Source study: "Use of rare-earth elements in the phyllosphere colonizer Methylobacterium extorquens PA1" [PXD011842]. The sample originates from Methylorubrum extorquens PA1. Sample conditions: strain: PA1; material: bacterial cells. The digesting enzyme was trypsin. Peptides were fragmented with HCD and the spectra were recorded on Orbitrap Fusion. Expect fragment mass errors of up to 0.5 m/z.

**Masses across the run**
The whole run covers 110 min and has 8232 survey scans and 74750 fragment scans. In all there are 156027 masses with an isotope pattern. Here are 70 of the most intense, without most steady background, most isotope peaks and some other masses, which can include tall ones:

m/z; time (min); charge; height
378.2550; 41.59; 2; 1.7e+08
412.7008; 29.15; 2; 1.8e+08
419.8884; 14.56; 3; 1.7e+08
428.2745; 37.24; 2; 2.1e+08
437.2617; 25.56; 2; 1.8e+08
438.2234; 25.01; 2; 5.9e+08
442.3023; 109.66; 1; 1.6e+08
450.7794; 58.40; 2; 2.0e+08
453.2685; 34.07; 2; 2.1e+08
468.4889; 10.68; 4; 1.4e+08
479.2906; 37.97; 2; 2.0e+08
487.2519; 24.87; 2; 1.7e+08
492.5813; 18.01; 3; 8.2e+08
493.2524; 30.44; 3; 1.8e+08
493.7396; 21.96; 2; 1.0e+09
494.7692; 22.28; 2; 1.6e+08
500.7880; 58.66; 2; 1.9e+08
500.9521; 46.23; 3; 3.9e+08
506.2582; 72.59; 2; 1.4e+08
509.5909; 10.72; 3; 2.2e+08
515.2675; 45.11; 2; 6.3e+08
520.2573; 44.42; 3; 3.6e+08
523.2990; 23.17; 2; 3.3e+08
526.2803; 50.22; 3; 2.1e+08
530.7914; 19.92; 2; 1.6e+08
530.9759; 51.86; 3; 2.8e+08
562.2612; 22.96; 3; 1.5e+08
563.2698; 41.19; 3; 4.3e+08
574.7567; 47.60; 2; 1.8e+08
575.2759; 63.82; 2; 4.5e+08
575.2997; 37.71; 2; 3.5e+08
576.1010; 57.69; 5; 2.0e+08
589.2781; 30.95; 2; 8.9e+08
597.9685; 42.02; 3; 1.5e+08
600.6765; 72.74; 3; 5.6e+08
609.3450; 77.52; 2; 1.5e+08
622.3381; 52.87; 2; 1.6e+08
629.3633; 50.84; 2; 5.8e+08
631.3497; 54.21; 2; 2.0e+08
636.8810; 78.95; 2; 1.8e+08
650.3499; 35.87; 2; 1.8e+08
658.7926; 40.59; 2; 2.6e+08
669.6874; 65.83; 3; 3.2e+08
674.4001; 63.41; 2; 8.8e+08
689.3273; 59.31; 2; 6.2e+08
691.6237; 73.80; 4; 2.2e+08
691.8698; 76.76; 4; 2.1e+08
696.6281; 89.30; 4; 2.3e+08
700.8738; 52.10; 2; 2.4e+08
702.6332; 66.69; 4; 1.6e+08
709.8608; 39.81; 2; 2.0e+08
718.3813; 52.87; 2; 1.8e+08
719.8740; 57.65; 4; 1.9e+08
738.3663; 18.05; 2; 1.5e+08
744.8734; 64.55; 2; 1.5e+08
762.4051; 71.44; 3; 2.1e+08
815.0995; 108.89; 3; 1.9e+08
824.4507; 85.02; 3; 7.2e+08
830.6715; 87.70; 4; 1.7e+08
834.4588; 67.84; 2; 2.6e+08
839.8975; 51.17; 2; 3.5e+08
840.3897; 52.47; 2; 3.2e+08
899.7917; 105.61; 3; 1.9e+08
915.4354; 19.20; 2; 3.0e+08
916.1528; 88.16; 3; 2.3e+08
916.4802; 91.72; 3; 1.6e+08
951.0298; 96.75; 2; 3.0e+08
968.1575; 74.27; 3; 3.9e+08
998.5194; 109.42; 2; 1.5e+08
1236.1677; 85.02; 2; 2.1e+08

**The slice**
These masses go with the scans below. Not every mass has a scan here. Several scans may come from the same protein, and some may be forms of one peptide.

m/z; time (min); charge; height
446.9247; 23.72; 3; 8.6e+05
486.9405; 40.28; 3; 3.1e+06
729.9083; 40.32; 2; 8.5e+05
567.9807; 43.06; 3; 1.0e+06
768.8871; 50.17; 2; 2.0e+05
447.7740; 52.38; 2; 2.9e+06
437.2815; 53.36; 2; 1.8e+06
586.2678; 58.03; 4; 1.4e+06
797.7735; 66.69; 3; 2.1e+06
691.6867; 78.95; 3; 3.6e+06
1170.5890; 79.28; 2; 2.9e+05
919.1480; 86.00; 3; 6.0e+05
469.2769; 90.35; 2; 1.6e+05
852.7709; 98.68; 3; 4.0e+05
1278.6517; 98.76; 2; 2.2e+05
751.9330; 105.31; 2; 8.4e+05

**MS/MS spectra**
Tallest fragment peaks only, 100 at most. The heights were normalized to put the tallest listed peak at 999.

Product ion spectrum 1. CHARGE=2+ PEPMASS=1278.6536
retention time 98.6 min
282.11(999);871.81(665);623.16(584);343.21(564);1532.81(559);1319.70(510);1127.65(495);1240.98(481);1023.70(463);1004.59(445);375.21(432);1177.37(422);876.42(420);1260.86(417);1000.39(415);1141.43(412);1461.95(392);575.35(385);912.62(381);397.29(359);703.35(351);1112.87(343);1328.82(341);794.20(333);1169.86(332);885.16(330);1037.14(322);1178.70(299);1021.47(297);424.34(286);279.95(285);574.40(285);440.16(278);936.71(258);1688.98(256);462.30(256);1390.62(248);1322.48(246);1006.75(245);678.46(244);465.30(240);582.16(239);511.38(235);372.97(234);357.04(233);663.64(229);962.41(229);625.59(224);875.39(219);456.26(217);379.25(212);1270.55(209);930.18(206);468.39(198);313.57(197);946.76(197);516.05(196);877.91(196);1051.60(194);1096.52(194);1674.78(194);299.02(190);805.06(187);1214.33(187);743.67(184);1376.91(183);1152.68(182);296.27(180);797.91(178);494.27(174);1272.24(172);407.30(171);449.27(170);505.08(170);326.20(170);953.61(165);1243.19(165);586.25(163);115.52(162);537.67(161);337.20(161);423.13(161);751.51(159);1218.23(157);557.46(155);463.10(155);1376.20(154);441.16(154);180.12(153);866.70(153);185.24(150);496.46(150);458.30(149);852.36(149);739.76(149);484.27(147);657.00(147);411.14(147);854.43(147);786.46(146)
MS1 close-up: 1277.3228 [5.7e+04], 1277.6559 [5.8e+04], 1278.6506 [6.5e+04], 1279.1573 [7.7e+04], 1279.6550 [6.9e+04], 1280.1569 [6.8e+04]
Rank 1: VTVAADPTLGVAAAWEGAETAAETVR
Assignment confidence: highly likely
Protein: a variant or close relative of Folate-binding protein YgfZ (BK022_21395, A0A1S1P1T5, Methylorubrum extorquens)
Interpreted peaks:
* 375.21 = y3
* 575.35 = y5
* 876.42 = y8
* 1004.59 = y10
* 1319.70 = y12
* 1390.62 = y13
* 1461.95 = y14
* 1532.81 = y15
* 1688.98 = y17
* 1178.70 = y24(2+)
* 557.46 = b6
* 424.34 = b5-H2O

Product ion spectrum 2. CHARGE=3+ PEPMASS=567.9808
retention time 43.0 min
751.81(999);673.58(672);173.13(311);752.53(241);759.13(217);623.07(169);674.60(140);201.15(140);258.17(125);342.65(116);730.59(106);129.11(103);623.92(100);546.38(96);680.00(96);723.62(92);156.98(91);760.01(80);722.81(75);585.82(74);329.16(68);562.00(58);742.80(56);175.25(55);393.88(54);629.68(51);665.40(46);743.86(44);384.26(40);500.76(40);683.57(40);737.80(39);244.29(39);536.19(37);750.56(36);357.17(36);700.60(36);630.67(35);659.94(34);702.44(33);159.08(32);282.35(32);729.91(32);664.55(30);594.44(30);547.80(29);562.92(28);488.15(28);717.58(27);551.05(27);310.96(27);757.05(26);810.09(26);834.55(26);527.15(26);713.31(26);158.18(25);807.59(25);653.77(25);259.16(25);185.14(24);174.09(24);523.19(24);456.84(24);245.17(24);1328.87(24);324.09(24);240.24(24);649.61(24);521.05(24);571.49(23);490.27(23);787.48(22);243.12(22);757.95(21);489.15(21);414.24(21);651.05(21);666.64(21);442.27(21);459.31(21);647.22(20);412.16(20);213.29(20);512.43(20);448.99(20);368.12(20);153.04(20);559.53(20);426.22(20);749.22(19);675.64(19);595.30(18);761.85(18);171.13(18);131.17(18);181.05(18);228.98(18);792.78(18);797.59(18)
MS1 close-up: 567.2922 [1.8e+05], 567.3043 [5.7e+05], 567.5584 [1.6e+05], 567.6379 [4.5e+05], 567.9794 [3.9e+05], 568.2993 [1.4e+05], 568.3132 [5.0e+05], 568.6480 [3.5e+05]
Rank 1: SLGVTGSAAGDRGLATIR
Assignment confidence: almost certain
Protein: Folate-binding protein YgfZ (BK022_21395, A0A1S1P1T5, Methylorubrum extorquens)
Interpreted peaks:
* 175.25 = y1
* 551.05 = y11(2+)
* 594.44 = y12(2+)
* 623.07 = y13(2+)
* 673.58 = y14(2+)
* 751.81 = y16(2+)
* 201.15 = b2
* 258.17 = b3
* 357.17 = b4
* 156.98 = y1-H2O
* 240.24 = b3-H2O
* 173.13 = a2

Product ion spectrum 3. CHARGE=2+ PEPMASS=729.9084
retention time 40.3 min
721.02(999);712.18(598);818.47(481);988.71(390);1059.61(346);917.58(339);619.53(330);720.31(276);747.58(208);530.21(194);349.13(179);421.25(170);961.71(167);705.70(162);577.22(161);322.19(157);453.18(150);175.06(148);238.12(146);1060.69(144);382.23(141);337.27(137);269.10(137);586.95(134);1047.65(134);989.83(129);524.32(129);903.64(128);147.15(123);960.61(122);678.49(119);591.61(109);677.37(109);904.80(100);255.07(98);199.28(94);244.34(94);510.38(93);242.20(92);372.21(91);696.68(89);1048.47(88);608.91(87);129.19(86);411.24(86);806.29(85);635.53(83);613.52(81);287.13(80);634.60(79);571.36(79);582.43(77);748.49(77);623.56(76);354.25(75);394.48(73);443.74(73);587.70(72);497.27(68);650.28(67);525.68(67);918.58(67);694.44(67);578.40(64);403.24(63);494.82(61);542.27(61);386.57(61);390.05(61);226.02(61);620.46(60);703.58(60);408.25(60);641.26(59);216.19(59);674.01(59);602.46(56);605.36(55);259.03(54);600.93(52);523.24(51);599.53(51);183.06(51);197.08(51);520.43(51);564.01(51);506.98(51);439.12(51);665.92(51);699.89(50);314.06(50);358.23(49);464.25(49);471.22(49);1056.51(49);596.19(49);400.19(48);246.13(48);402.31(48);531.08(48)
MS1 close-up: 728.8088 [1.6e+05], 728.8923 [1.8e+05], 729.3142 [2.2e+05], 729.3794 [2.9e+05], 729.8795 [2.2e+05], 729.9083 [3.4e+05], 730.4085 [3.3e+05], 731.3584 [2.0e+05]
Rank 1: AGGTIAAVAKPEFAR
Assignment confidence: almost certain
Protein: Folate-binding protein YgfZ (BK022_21395, A0A1S1P1T5, Methylorubrum extorquens)
Interpreted peaks:
* 175.06 = y1
* 246.13 = y2
* 619.53 = y5
* 747.58 = y6
* 818.47 = y7
* 917.58 = y8
* 988.71 = y9
* 1059.61 = y10
* 586.95 = y11(2+)
* 129.19 = b2
* 287.13 = b4
* 400.19 = b5
* 471.22 = b6
* 542.27 = b7
* 641.26 = b8
* 712.18 = b9
* 269.10 = b4-H2O
* 382.23 = b5-H2O
* 453.18 = b6-H2O
* 524.32 = b7-H2O
* 372.21 = a5
* 721.02 = parent-H2O(2+)
* 620.46 = y5 iso1
* 748.49 = y6 iso1
* 918.58 = y8 iso1
* 989.83 = y9 iso1
* 1060.69 = y10 iso1

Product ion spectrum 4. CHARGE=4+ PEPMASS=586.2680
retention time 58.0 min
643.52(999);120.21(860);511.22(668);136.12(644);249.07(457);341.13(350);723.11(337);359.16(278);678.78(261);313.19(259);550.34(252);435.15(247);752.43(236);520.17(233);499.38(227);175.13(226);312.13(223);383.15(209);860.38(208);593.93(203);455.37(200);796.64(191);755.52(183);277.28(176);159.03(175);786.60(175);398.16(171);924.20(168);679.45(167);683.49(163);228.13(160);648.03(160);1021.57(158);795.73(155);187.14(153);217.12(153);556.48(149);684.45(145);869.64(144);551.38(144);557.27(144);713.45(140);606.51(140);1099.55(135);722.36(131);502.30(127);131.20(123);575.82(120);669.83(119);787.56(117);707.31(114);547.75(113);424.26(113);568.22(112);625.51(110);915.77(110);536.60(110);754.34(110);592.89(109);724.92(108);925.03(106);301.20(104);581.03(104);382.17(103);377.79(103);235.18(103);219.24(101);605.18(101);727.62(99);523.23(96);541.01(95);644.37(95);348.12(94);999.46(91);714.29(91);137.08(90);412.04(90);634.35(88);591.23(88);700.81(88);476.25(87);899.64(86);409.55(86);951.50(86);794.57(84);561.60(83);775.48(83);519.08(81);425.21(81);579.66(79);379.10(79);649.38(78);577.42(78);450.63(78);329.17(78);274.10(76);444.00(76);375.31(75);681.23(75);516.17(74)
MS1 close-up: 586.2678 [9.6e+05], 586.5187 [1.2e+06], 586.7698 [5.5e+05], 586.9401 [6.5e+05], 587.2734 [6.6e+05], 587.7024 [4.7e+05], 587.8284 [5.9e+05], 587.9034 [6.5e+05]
Rank 1: LYFAEGAFSADATEDAYHAHR
Assignment confidence: almost certain
Protein: Folate-binding protein YgfZ (BK022_21395, A0A1S1P1T5, Methylorubrum extorquens)
Interpreted peaks:
* 175.13 = y1
* 312.13 = y2
* 383.15 = y3
* 520.17 = y4
* 754.34 = y6
* 1099.55 = y9
* 643.52 = y11(2+)
* 678.78 = y12(2+)
* 722.36 = y13(2+)
* 277.28 = b2
* 424.26 = b3
* 681.23 = b6
* 341.13 = b6(2+)
* 752.43 = b7
* 249.07 = a2
* 683.49 = y5 or y19-H2O(3+)
* 120.21 = imm F
* 136.12 = imm Y

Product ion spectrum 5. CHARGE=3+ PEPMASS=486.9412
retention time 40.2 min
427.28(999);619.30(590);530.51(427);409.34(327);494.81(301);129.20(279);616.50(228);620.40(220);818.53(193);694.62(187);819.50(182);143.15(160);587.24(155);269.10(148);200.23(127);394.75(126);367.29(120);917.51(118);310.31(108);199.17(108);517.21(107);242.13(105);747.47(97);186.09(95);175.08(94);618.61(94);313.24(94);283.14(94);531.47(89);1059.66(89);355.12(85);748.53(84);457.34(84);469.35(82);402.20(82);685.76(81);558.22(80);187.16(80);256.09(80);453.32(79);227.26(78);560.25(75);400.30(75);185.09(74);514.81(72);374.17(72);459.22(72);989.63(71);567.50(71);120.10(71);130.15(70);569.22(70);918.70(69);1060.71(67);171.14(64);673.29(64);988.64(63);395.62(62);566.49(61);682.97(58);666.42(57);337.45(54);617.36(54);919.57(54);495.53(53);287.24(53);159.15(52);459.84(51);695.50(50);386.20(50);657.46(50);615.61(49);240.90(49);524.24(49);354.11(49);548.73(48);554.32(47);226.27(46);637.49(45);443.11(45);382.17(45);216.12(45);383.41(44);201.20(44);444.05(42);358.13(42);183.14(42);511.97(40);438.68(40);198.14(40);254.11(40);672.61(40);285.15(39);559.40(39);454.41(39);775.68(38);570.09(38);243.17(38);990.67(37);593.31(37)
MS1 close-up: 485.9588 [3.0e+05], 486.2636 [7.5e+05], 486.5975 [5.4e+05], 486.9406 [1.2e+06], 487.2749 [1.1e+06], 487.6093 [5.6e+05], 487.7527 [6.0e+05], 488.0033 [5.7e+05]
Same neutral mass as scan 3, in a different charge state and at about the same time. The peaks in common include scan 3's y1, y5, y6, y7, y8, y9, y10 and y11(2+).
Rank 1: AGGTIAAVAKPEFAR
Assignment confidence: almost certain
Protein: Folate-binding protein YgfZ (BK022_21395, A0A1S1P1T5, Methylorubrum extorquens)
Interpreted peaks:
* 175.08 = y1
* 619.30 = y5
* 310.31 = y5(2+)
* 747.47 = y6
* 818.53 = y7
* 409.34 = y7(2+)
* 917.51 = y8
* 459.22 = y8(2+)
* 988.64 = y9
* 494.81 = y9(2+)
* 1059.66 = y10
* 530.51 = y10(2+)
* 587.24 = y11(2+)
* 637.49 = y12(2+)
* 694.62 = y14(2+)
* 129.20 = b2
* 186.09 = b3
* 287.24 = b4
* 400.30 = b5
* 469.35 = b11(2+)
* 269.10 = b4-H2O
* 382.17 = b5-H2O
* 524.24 = b7-H2O
* 120.10 = imm F
* 620.40 = y5 iso1
* 918.70 = y8 iso1
* 1060.71 = y10 iso1

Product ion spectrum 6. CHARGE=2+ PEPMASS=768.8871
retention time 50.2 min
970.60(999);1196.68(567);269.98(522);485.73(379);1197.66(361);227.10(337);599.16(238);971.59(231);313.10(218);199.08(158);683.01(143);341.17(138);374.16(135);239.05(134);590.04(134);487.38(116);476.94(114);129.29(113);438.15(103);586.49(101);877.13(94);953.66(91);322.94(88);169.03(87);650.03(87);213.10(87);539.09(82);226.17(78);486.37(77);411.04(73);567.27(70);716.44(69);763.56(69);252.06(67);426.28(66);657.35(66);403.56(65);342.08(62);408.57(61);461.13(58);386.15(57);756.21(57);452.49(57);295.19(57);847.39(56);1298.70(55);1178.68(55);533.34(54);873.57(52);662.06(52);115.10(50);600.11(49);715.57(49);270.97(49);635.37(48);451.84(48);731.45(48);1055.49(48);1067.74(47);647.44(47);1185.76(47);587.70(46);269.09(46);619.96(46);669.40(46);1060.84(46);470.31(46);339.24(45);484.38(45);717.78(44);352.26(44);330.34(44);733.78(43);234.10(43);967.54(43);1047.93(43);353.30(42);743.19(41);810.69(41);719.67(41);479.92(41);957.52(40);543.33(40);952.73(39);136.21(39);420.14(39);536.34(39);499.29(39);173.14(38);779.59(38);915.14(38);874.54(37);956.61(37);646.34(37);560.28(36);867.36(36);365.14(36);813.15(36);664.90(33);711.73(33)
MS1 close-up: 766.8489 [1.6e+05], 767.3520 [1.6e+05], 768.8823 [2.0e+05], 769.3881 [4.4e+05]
Rank 1: DGPAPEPGTEVIAGAR
Assignment confidence: almost certain
Protein: Folate-binding protein YgfZ (BK022_21395, A0A1S1P1T5, Methylorubrum extorquens)
Interpreted peaks:
* 374.16 = y4
* 487.38 = y5
* 586.49 = y6
* 715.57 = y7
* 873.57 = y9
* 970.60 = y10
* 485.73 = y10(2+)
* 1196.68 = y12
* 599.16 = y12(2+)
* 683.01 = y14(2+)
* 173.14 = b2
* 269.98 = b3
* 341.17 = b4
* 438.15 = b5
* 567.27 = b6
* 470.31 = y5-NH3
* 953.66 = y10-NH3
* 476.94 = y10-H2O(2+)
* 1178.68 = y12-H2O
* 590.04 = y12-H2O(2+)
* 252.06 = b3-H2O
* 322.94 = b4-H2O
* 420.14 = b5-H2O
* 646.34 = b7-H2O
* 313.10 = a4
* 539.09 = a6
* 874.54 = y9 iso1
* 971.59 = y10 iso1
* 1197.66 = y12 iso1

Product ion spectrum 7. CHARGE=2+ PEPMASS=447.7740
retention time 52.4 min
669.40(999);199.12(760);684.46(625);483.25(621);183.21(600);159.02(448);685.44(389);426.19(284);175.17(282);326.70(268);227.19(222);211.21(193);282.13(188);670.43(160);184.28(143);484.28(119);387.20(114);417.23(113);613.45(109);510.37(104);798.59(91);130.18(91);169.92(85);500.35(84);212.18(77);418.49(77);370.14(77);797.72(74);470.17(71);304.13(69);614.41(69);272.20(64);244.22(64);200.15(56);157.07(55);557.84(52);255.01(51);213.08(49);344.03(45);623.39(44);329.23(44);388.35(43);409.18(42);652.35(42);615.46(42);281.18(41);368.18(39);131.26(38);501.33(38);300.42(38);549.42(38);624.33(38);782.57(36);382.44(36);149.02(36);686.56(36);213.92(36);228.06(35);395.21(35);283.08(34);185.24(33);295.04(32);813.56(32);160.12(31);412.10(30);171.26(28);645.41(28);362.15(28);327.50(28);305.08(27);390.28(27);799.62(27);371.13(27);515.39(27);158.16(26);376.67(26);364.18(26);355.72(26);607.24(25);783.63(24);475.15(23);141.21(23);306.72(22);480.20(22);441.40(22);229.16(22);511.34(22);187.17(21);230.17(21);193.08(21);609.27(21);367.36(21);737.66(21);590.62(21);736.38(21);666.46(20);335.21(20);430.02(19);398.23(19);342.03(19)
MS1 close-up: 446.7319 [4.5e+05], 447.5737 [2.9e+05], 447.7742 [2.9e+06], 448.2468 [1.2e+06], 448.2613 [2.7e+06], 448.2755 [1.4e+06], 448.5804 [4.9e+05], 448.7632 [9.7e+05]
Rank 1: PIALLPDR
Assignment confidence: almost certain
Protein: Folate-binding protein YgfZ (BK022_21395, A0A1S1P1T5, Methylorubrum extorquens)
Interpreted peaks:
* 175.17 = y1
* 387.20 = y3
* 500.35 = y4
* 613.45 = y5
* 684.46 = y6
* 211.21 = b2
* 282.13 = b3
* 272.20 = y2-H2O
* 666.46 = y6-H2O
* 183.21 = a2
* 501.33 = y4 iso1

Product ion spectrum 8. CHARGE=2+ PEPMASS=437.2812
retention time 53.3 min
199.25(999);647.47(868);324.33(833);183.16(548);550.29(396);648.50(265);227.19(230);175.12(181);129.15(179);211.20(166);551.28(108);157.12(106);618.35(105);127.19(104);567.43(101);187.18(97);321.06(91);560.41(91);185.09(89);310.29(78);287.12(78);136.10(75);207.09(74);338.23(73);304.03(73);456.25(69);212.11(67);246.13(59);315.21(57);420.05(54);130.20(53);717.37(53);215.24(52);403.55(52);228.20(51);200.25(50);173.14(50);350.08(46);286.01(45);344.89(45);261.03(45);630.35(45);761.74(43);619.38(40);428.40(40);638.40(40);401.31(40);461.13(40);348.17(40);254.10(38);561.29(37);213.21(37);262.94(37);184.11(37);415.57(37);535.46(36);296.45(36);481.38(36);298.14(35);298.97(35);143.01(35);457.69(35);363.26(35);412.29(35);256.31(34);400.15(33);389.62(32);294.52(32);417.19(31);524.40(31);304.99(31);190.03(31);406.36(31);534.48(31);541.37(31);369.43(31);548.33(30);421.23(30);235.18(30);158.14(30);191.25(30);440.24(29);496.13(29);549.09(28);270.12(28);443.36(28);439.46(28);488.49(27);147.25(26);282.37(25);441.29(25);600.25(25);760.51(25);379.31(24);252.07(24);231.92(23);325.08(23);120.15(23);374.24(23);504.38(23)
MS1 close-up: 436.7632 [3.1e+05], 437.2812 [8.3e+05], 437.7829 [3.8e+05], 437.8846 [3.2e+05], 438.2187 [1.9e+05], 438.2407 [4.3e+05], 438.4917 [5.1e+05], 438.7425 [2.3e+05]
Rank 1: ILPIVYR
Assignment confidence: highly likely
Protein: Folate-binding protein YgfZ (BK022_21395, A0A1S1P1T5, Methylorubrum extorquens)
Interpreted peaks:
* 175.12 = y1
* 338.23 = y2
* 550.29 = y4
* 647.47 = y5
* 760.51 = y6
* 227.19 = b2
* 157.12 = y1-H2O
* 199.25 = a2
* 324.33 = b3 or y5(2+)
* 136.10 = imm Y
* 551.28 = y4 iso1
* 648.50 = y5 iso1

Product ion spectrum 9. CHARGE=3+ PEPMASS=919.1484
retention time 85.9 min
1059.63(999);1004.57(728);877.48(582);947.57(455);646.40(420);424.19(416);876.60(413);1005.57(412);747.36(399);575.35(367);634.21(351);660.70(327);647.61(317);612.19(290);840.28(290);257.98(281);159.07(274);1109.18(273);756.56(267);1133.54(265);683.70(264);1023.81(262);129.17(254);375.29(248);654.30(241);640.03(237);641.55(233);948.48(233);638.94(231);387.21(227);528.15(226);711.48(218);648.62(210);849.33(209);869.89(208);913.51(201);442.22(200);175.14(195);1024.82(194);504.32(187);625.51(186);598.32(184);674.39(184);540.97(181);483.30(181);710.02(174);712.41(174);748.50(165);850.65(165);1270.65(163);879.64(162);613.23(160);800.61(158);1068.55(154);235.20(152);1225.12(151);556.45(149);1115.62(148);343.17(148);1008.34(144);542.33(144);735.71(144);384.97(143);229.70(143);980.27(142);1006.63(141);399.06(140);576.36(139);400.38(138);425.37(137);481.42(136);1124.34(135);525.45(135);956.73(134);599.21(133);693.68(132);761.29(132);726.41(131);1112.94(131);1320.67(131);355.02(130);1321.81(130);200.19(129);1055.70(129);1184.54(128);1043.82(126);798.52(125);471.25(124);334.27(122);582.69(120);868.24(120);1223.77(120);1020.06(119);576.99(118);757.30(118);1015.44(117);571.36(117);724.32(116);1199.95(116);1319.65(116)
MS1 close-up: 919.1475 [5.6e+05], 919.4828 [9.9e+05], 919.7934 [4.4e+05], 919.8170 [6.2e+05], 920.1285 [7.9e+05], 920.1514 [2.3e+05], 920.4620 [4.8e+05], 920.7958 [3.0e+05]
Against scan 1, this peptide measures about 199.13 Da heavier. The peaks in common include that scan's y3, y5, y10 and y12. Shifted by that mass: that scan's b6 to 756.56 (b8 here).
Rank 1: AKVTVAADPTLGVAAAWEGAETAAETVR
Assignment confidence: almost certain
Protein: a variant or close relative of Folate-binding protein YgfZ (BK022_21395, A0A1S1P1T5, Methylorubrum extorquens)
Interpreted peaks:
* 175.14 = y1
* 375.29 = y3
* 504.32 = y4
* 575.35 = y5
* 646.40 = y6
* 747.36 = y7
* 947.57 = y9
* 1004.57 = y10
* 1133.54 = y11
* 1319.65 = y12
* 660.70 = y12(2+)
* 200.19 = b2
* 400.38 = b4
* 756.56 = b8
* 1223.77 = b13
* 683.70 = b15(2+)
* 1055.70 = b22(2+)
* 1115.62 = y11-H2O
* 876.60 = b18(2+) or y8
* 913.51 = parent-H2O(3+)
* 159.07 = imm W
* 576.36 = y5 iso1
* 748.50 = y7 iso1
* 948.48 = y9 iso1
* 1005.57 = y10 iso1

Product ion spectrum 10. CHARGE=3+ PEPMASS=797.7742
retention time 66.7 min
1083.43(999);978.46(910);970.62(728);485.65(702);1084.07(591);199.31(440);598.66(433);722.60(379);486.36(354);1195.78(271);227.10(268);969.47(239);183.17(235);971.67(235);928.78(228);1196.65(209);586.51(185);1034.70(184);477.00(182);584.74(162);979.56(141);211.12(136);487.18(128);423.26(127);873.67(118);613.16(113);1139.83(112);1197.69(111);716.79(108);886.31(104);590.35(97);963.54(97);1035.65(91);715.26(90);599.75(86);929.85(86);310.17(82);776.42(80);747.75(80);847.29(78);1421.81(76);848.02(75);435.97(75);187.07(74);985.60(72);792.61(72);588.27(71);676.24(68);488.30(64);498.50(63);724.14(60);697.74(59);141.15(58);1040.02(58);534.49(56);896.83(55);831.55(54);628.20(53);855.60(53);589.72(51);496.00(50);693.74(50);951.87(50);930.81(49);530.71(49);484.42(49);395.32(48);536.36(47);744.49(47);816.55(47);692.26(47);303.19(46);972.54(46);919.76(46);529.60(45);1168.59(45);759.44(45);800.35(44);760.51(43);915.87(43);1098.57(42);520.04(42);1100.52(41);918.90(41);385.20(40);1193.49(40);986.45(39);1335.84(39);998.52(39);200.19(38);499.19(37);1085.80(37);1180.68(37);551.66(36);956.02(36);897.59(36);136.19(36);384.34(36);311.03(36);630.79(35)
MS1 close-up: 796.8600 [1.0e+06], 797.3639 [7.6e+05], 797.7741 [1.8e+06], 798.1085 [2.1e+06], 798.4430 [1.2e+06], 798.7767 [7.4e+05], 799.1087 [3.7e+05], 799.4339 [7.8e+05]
Compared with scan 6, the neutral mass is about 854.54 Da heavier. Shared peaks include that scan's y6, y7 and y9. Shifted by that mass: scan 6's b4 to 1195.78 (b11 here).
Rank 1: ILPIVYRDGPAPEPGTEVIAGAR
Assignment confidence: almost certain
Protein: Folate-binding protein YgfZ (BK022_21395, A0A1S1P1T5, Methylorubrum extorquens)
Interpreted peaks:
* 303.19 = y3
* 586.51 = y6
* 715.26 = y7
* 816.55 = y8
* 873.67 = y9
* 847.29 = y17(2+)
* 928.78 = y18(2+)
* 978.46 = y19(2+)
* 1034.70 = y20(2+)
* 1083.43 = y21(2+)
* 722.60 = y21(3+)
* 1139.83 = y22(2+)
* 227.10 = b2
* 536.36 = b5
* 1195.78 = b11
* 598.66 = b11(2+)
* 199.31 = a2
* 485.65 = b8(2+) or y10(2+)
* 970.62 = y10 or b8
* 136.19 = imm Y

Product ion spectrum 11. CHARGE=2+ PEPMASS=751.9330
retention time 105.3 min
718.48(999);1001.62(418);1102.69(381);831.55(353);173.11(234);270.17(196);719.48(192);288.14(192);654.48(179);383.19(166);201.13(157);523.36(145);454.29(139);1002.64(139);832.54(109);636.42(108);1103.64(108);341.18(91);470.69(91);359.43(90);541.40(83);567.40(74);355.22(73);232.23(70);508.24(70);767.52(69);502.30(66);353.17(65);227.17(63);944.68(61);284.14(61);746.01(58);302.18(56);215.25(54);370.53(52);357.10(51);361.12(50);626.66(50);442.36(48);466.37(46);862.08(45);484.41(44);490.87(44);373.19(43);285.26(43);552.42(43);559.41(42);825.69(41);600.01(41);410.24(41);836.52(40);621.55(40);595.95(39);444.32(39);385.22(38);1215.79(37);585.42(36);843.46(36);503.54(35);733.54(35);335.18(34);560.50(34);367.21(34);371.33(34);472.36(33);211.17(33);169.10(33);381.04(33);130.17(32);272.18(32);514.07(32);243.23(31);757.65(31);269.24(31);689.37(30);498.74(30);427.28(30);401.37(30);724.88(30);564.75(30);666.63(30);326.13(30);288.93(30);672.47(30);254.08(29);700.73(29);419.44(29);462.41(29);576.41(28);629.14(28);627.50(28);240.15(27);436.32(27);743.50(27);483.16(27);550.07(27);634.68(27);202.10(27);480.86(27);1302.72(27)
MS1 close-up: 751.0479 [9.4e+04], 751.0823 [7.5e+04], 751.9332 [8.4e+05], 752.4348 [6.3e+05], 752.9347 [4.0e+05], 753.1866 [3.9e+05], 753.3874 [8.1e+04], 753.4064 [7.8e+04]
Rank 1: SLSLTGLLPLFEGR
Assignment confidence: almost certain
Protein: Putative haloacid dehalogenase family hydrolase (TK0001_2431, A0A2N9AP07, Methylorubrum extorquens)
Interpreted peaks:
* 232.23 = y2
* 508.24 = y4
* 718.48 = y6
* 831.55 = y7
* 944.68 = y8
* 1001.62 = y9
* 1102.69 = y10
* 1215.79 = y11
* 1302.72 = y12
* 201.13 = b2
* 288.14 = b3
* 401.37 = b4
* 502.30 = b5
* 559.41 = b6
* 672.47 = b7
* 215.25 = y2-NH3
* 270.17 = b3-H2O
* 383.19 = b4-H2O
* 484.41 = b5-H2O
* 541.40 = b6-H2O
* 654.48 = b7-H2O
* 767.52 = b8-H2O
* 173.11 = a2
* 719.48 = y6 iso1
* 832.54 = y7 iso1
* 1002.64 = y9 iso1
* 1103.64 = y10 iso1

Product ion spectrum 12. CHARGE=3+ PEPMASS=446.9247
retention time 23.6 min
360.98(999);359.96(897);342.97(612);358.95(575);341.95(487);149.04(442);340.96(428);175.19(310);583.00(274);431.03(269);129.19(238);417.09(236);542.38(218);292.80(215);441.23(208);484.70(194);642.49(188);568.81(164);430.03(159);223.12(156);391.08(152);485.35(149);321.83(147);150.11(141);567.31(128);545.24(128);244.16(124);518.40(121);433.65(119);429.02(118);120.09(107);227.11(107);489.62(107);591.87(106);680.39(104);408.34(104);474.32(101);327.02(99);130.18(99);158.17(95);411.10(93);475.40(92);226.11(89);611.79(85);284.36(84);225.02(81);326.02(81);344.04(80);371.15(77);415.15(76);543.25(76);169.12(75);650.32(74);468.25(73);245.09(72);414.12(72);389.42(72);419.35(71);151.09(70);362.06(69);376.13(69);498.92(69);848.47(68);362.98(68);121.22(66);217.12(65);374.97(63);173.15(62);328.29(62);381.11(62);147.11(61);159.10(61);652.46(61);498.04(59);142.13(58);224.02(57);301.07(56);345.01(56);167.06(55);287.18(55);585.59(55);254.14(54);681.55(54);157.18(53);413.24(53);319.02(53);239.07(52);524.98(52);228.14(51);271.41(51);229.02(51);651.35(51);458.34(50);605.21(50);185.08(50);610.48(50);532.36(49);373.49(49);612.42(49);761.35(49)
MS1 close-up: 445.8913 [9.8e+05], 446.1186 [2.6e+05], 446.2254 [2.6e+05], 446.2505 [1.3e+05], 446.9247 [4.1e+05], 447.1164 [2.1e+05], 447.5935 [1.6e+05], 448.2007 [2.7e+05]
Rank 1: VRDGRLPALGER
Assignment confidence: almost certain
Protein: Folate-binding protein YgfZ (BK022_21395, A0A1S1P1T5, Methylorubrum extorquens)
Interpreted peaks:
* 175.19 = y1
* 360.98 = y3
* 474.32 = y4
* 545.24 = y5
* 642.49 = y6
* 321.83 = y6(2+)
* 484.70 = y9(2+)
* 542.38 = y10(2+)
* 371.15 = b3
* 292.80 = b5(2+)
* 433.65 = b8(2+)
* 518.40 = b10(2+)
* 583.00 = b11(2+)
* 158.17 = y1-NH3
* 567.31 = b5-NH3
* 441.23 = parent-H2O(3+)
* 362.06 = y3 iso1

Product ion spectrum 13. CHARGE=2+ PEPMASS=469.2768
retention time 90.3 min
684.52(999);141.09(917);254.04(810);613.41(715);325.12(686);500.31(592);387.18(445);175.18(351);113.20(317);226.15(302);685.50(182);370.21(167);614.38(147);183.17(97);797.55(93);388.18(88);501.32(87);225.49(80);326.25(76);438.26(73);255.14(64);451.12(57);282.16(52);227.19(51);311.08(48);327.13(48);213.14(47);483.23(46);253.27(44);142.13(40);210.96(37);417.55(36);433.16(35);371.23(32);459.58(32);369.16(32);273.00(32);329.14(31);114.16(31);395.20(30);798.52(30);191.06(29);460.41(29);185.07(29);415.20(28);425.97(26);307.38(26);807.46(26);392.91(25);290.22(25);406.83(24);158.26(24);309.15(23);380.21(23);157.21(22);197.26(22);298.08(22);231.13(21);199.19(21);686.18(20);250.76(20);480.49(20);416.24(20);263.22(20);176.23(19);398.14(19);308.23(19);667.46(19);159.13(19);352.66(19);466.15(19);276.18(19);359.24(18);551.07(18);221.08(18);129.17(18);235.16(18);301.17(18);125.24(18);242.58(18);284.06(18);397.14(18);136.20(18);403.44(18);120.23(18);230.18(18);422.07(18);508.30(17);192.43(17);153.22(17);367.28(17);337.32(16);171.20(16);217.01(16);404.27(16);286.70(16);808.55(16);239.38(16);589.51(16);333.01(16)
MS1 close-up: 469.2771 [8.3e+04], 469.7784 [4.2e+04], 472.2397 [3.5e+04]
Compared with scan 7, this peptide measures about 43.01 Da heavier. The peaks in common include scan 7's y1, y3, y4, y5 and y6. Moved by the same mass: that scan's b2 to 254.04, b3 to 325.12.
Rank 1: [Carbamyl]-PIALLPDR
Assignment confidence: highly likely
Protein: Folate-binding protein YgfZ (BK022_21395, A0A1S1P1T5, Methylorubrum extorquens)
Interpreted peaks:
* 175.18 = y1
* 290.22 = y2
* 387.18 = y3
* 500.31 = y4
* 613.41 = y5
* 684.52 = y6
* 797.55 = y7
* 141.09 = b1
* 254.04 = b2
* 325.12 = b3
* 438.26 = b4
* 157.21 = y1-H2O
* 369.16 = y3-H2O
* 370.21 = y3-NH3
* 483.23 = y4-NH3
* 113.20 = a1
* 226.15 = a2
* 371.23 = y3-NH3 iso1
* 388.18 = y3 iso1
* 501.32 = y4 iso1
* 614.38 = y5 iso1
* 685.50 = y6 iso1
* 798.52 = y7 iso1

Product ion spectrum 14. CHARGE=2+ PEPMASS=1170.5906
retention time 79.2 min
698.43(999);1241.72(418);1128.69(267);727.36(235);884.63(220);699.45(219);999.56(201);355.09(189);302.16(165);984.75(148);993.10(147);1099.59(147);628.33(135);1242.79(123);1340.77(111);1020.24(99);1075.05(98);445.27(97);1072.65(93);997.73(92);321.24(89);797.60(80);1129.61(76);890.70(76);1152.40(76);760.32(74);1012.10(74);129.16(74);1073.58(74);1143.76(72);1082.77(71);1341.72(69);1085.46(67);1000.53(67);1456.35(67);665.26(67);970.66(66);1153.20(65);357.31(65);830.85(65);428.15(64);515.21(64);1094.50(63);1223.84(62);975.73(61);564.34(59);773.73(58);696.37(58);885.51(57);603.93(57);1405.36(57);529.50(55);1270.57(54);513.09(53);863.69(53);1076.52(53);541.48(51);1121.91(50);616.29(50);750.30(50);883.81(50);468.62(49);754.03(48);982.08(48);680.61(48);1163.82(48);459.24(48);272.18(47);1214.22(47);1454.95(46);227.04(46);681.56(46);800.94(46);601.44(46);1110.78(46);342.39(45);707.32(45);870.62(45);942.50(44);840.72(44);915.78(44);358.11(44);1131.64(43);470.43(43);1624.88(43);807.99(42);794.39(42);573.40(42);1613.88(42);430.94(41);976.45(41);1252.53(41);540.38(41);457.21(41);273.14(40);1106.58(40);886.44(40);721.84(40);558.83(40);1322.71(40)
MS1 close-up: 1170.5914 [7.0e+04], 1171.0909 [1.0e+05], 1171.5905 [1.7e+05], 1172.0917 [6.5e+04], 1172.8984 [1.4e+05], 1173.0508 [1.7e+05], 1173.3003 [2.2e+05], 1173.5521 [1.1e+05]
Rank 1: MGIAPEQC[Carbamidomethyl]LVIEDSVPGVQAAR
Assignment confidence: almost certain
Protein: a variant or close relative of Putative haloacid dehalogenase family hydrolase (TK0001_2431, A0A2N9AP07, Methylorubrum extorquens)
Interpreted peaks:
* 445.27 = y4
* 601.44 = y6
* 698.43 = y7
* 797.60 = y8
* 884.63 = y9
* 999.56 = y10
* 1128.69 = y11
* 1241.72 = y12
* 1340.77 = y13
* 1613.88 = y15
* 984.75 = y18(2+)
* 1020.24 = y19(2+)
* 302.16 = b3
* 470.43 = b5
* 727.36 = b7
* 1000.53 = b9
* 1099.59 = b10
* 1341.72 = b12
* 1322.71 = y13-H2O
* 355.09 = b4-H2O
* 1624.88 = b15-H2O
* 699.45 = y7 iso1
* 885.51 = y9 iso1
* 1129.61 = y11 iso1
* 1242.79 = y12 iso1

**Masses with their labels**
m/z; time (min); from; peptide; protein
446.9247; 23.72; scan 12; VRDGRLPALGER; Folate-binding protein YgfZ (A0A1S1P1T5)
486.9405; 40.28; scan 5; AGGTIAAVAKPEFAR; Folate-binding protein YgfZ (A0A1S1P1T5)
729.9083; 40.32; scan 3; AGGTIAAVAKPEFAR; Folate-binding protein YgfZ (A0A1S1P1T5)
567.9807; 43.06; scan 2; SLGVTGSAAGDRGLATIR; Folate-binding protein YgfZ (A0A1S1P1T5)
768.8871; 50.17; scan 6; DGPAPEPGTEVIAGAR; Folate-binding protein YgfZ (A0A1S1P1T5)
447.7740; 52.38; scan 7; PIALLPDR; Folate-binding protein YgfZ (A0A1S1P1T5)
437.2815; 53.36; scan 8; ILPIVYR; Folate-binding protein YgfZ (A0A1S1P1T5)
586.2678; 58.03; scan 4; LYFAEGAFSADATEDAYHAHR; Folate-binding protein YgfZ (A0A1S1P1T5)
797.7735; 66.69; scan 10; ILPIVYRDGPAPEPGTEVIAGAR; Folate-binding protein YgfZ (A0A1S1P1T5)
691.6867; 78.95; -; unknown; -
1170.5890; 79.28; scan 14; MGIAPEQC[Carbamidomethyl]LVIEDSVPGVQAAR; a variant or close relative of Putative haloacid dehalogenase family hydrolase (A0A2N9AP07)
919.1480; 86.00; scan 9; AKVTVAADPTLGVAAAWEGAETAAETVR; a variant or close relative of Folate-binding protein YgfZ (A0A1S1P1T5)
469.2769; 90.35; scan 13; [Carbamyl]-PIALLPDR; Folate-binding protein YgfZ (A0A1S1P1T5)
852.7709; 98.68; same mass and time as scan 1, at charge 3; VTVAADPTLGVAAAWEGAETAAETVR; a variant or close relative of Folate-binding protein YgfZ (A0A1S1P1T5)
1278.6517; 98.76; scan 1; VTVAADPTLGVAAAWEGAETAAETVR; a variant or close relative of Folate-binding protein YgfZ (A0A1S1P1T5)
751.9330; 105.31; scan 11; SLSLTGLLPLFEGR; Putative haloacid dehalogenase family hydrolase (A0A2N9AP07)

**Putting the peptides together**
- Scans 1, 2, 3, 4, 5, 6, 7, 8, 9, 10, 12 and 13: 10 peptides of Folate-binding protein YgfZ (BK022_21395, A0A1S1P1T5, Methylorubrum extorquens) or of its close relatives.
- Scans 11 and 14: 2 peptides of Putative haloacid dehalogenase family hydrolase (TK0001_2431, A0A2N9AP07, Methylorubrum extorquens) or of its close relatives.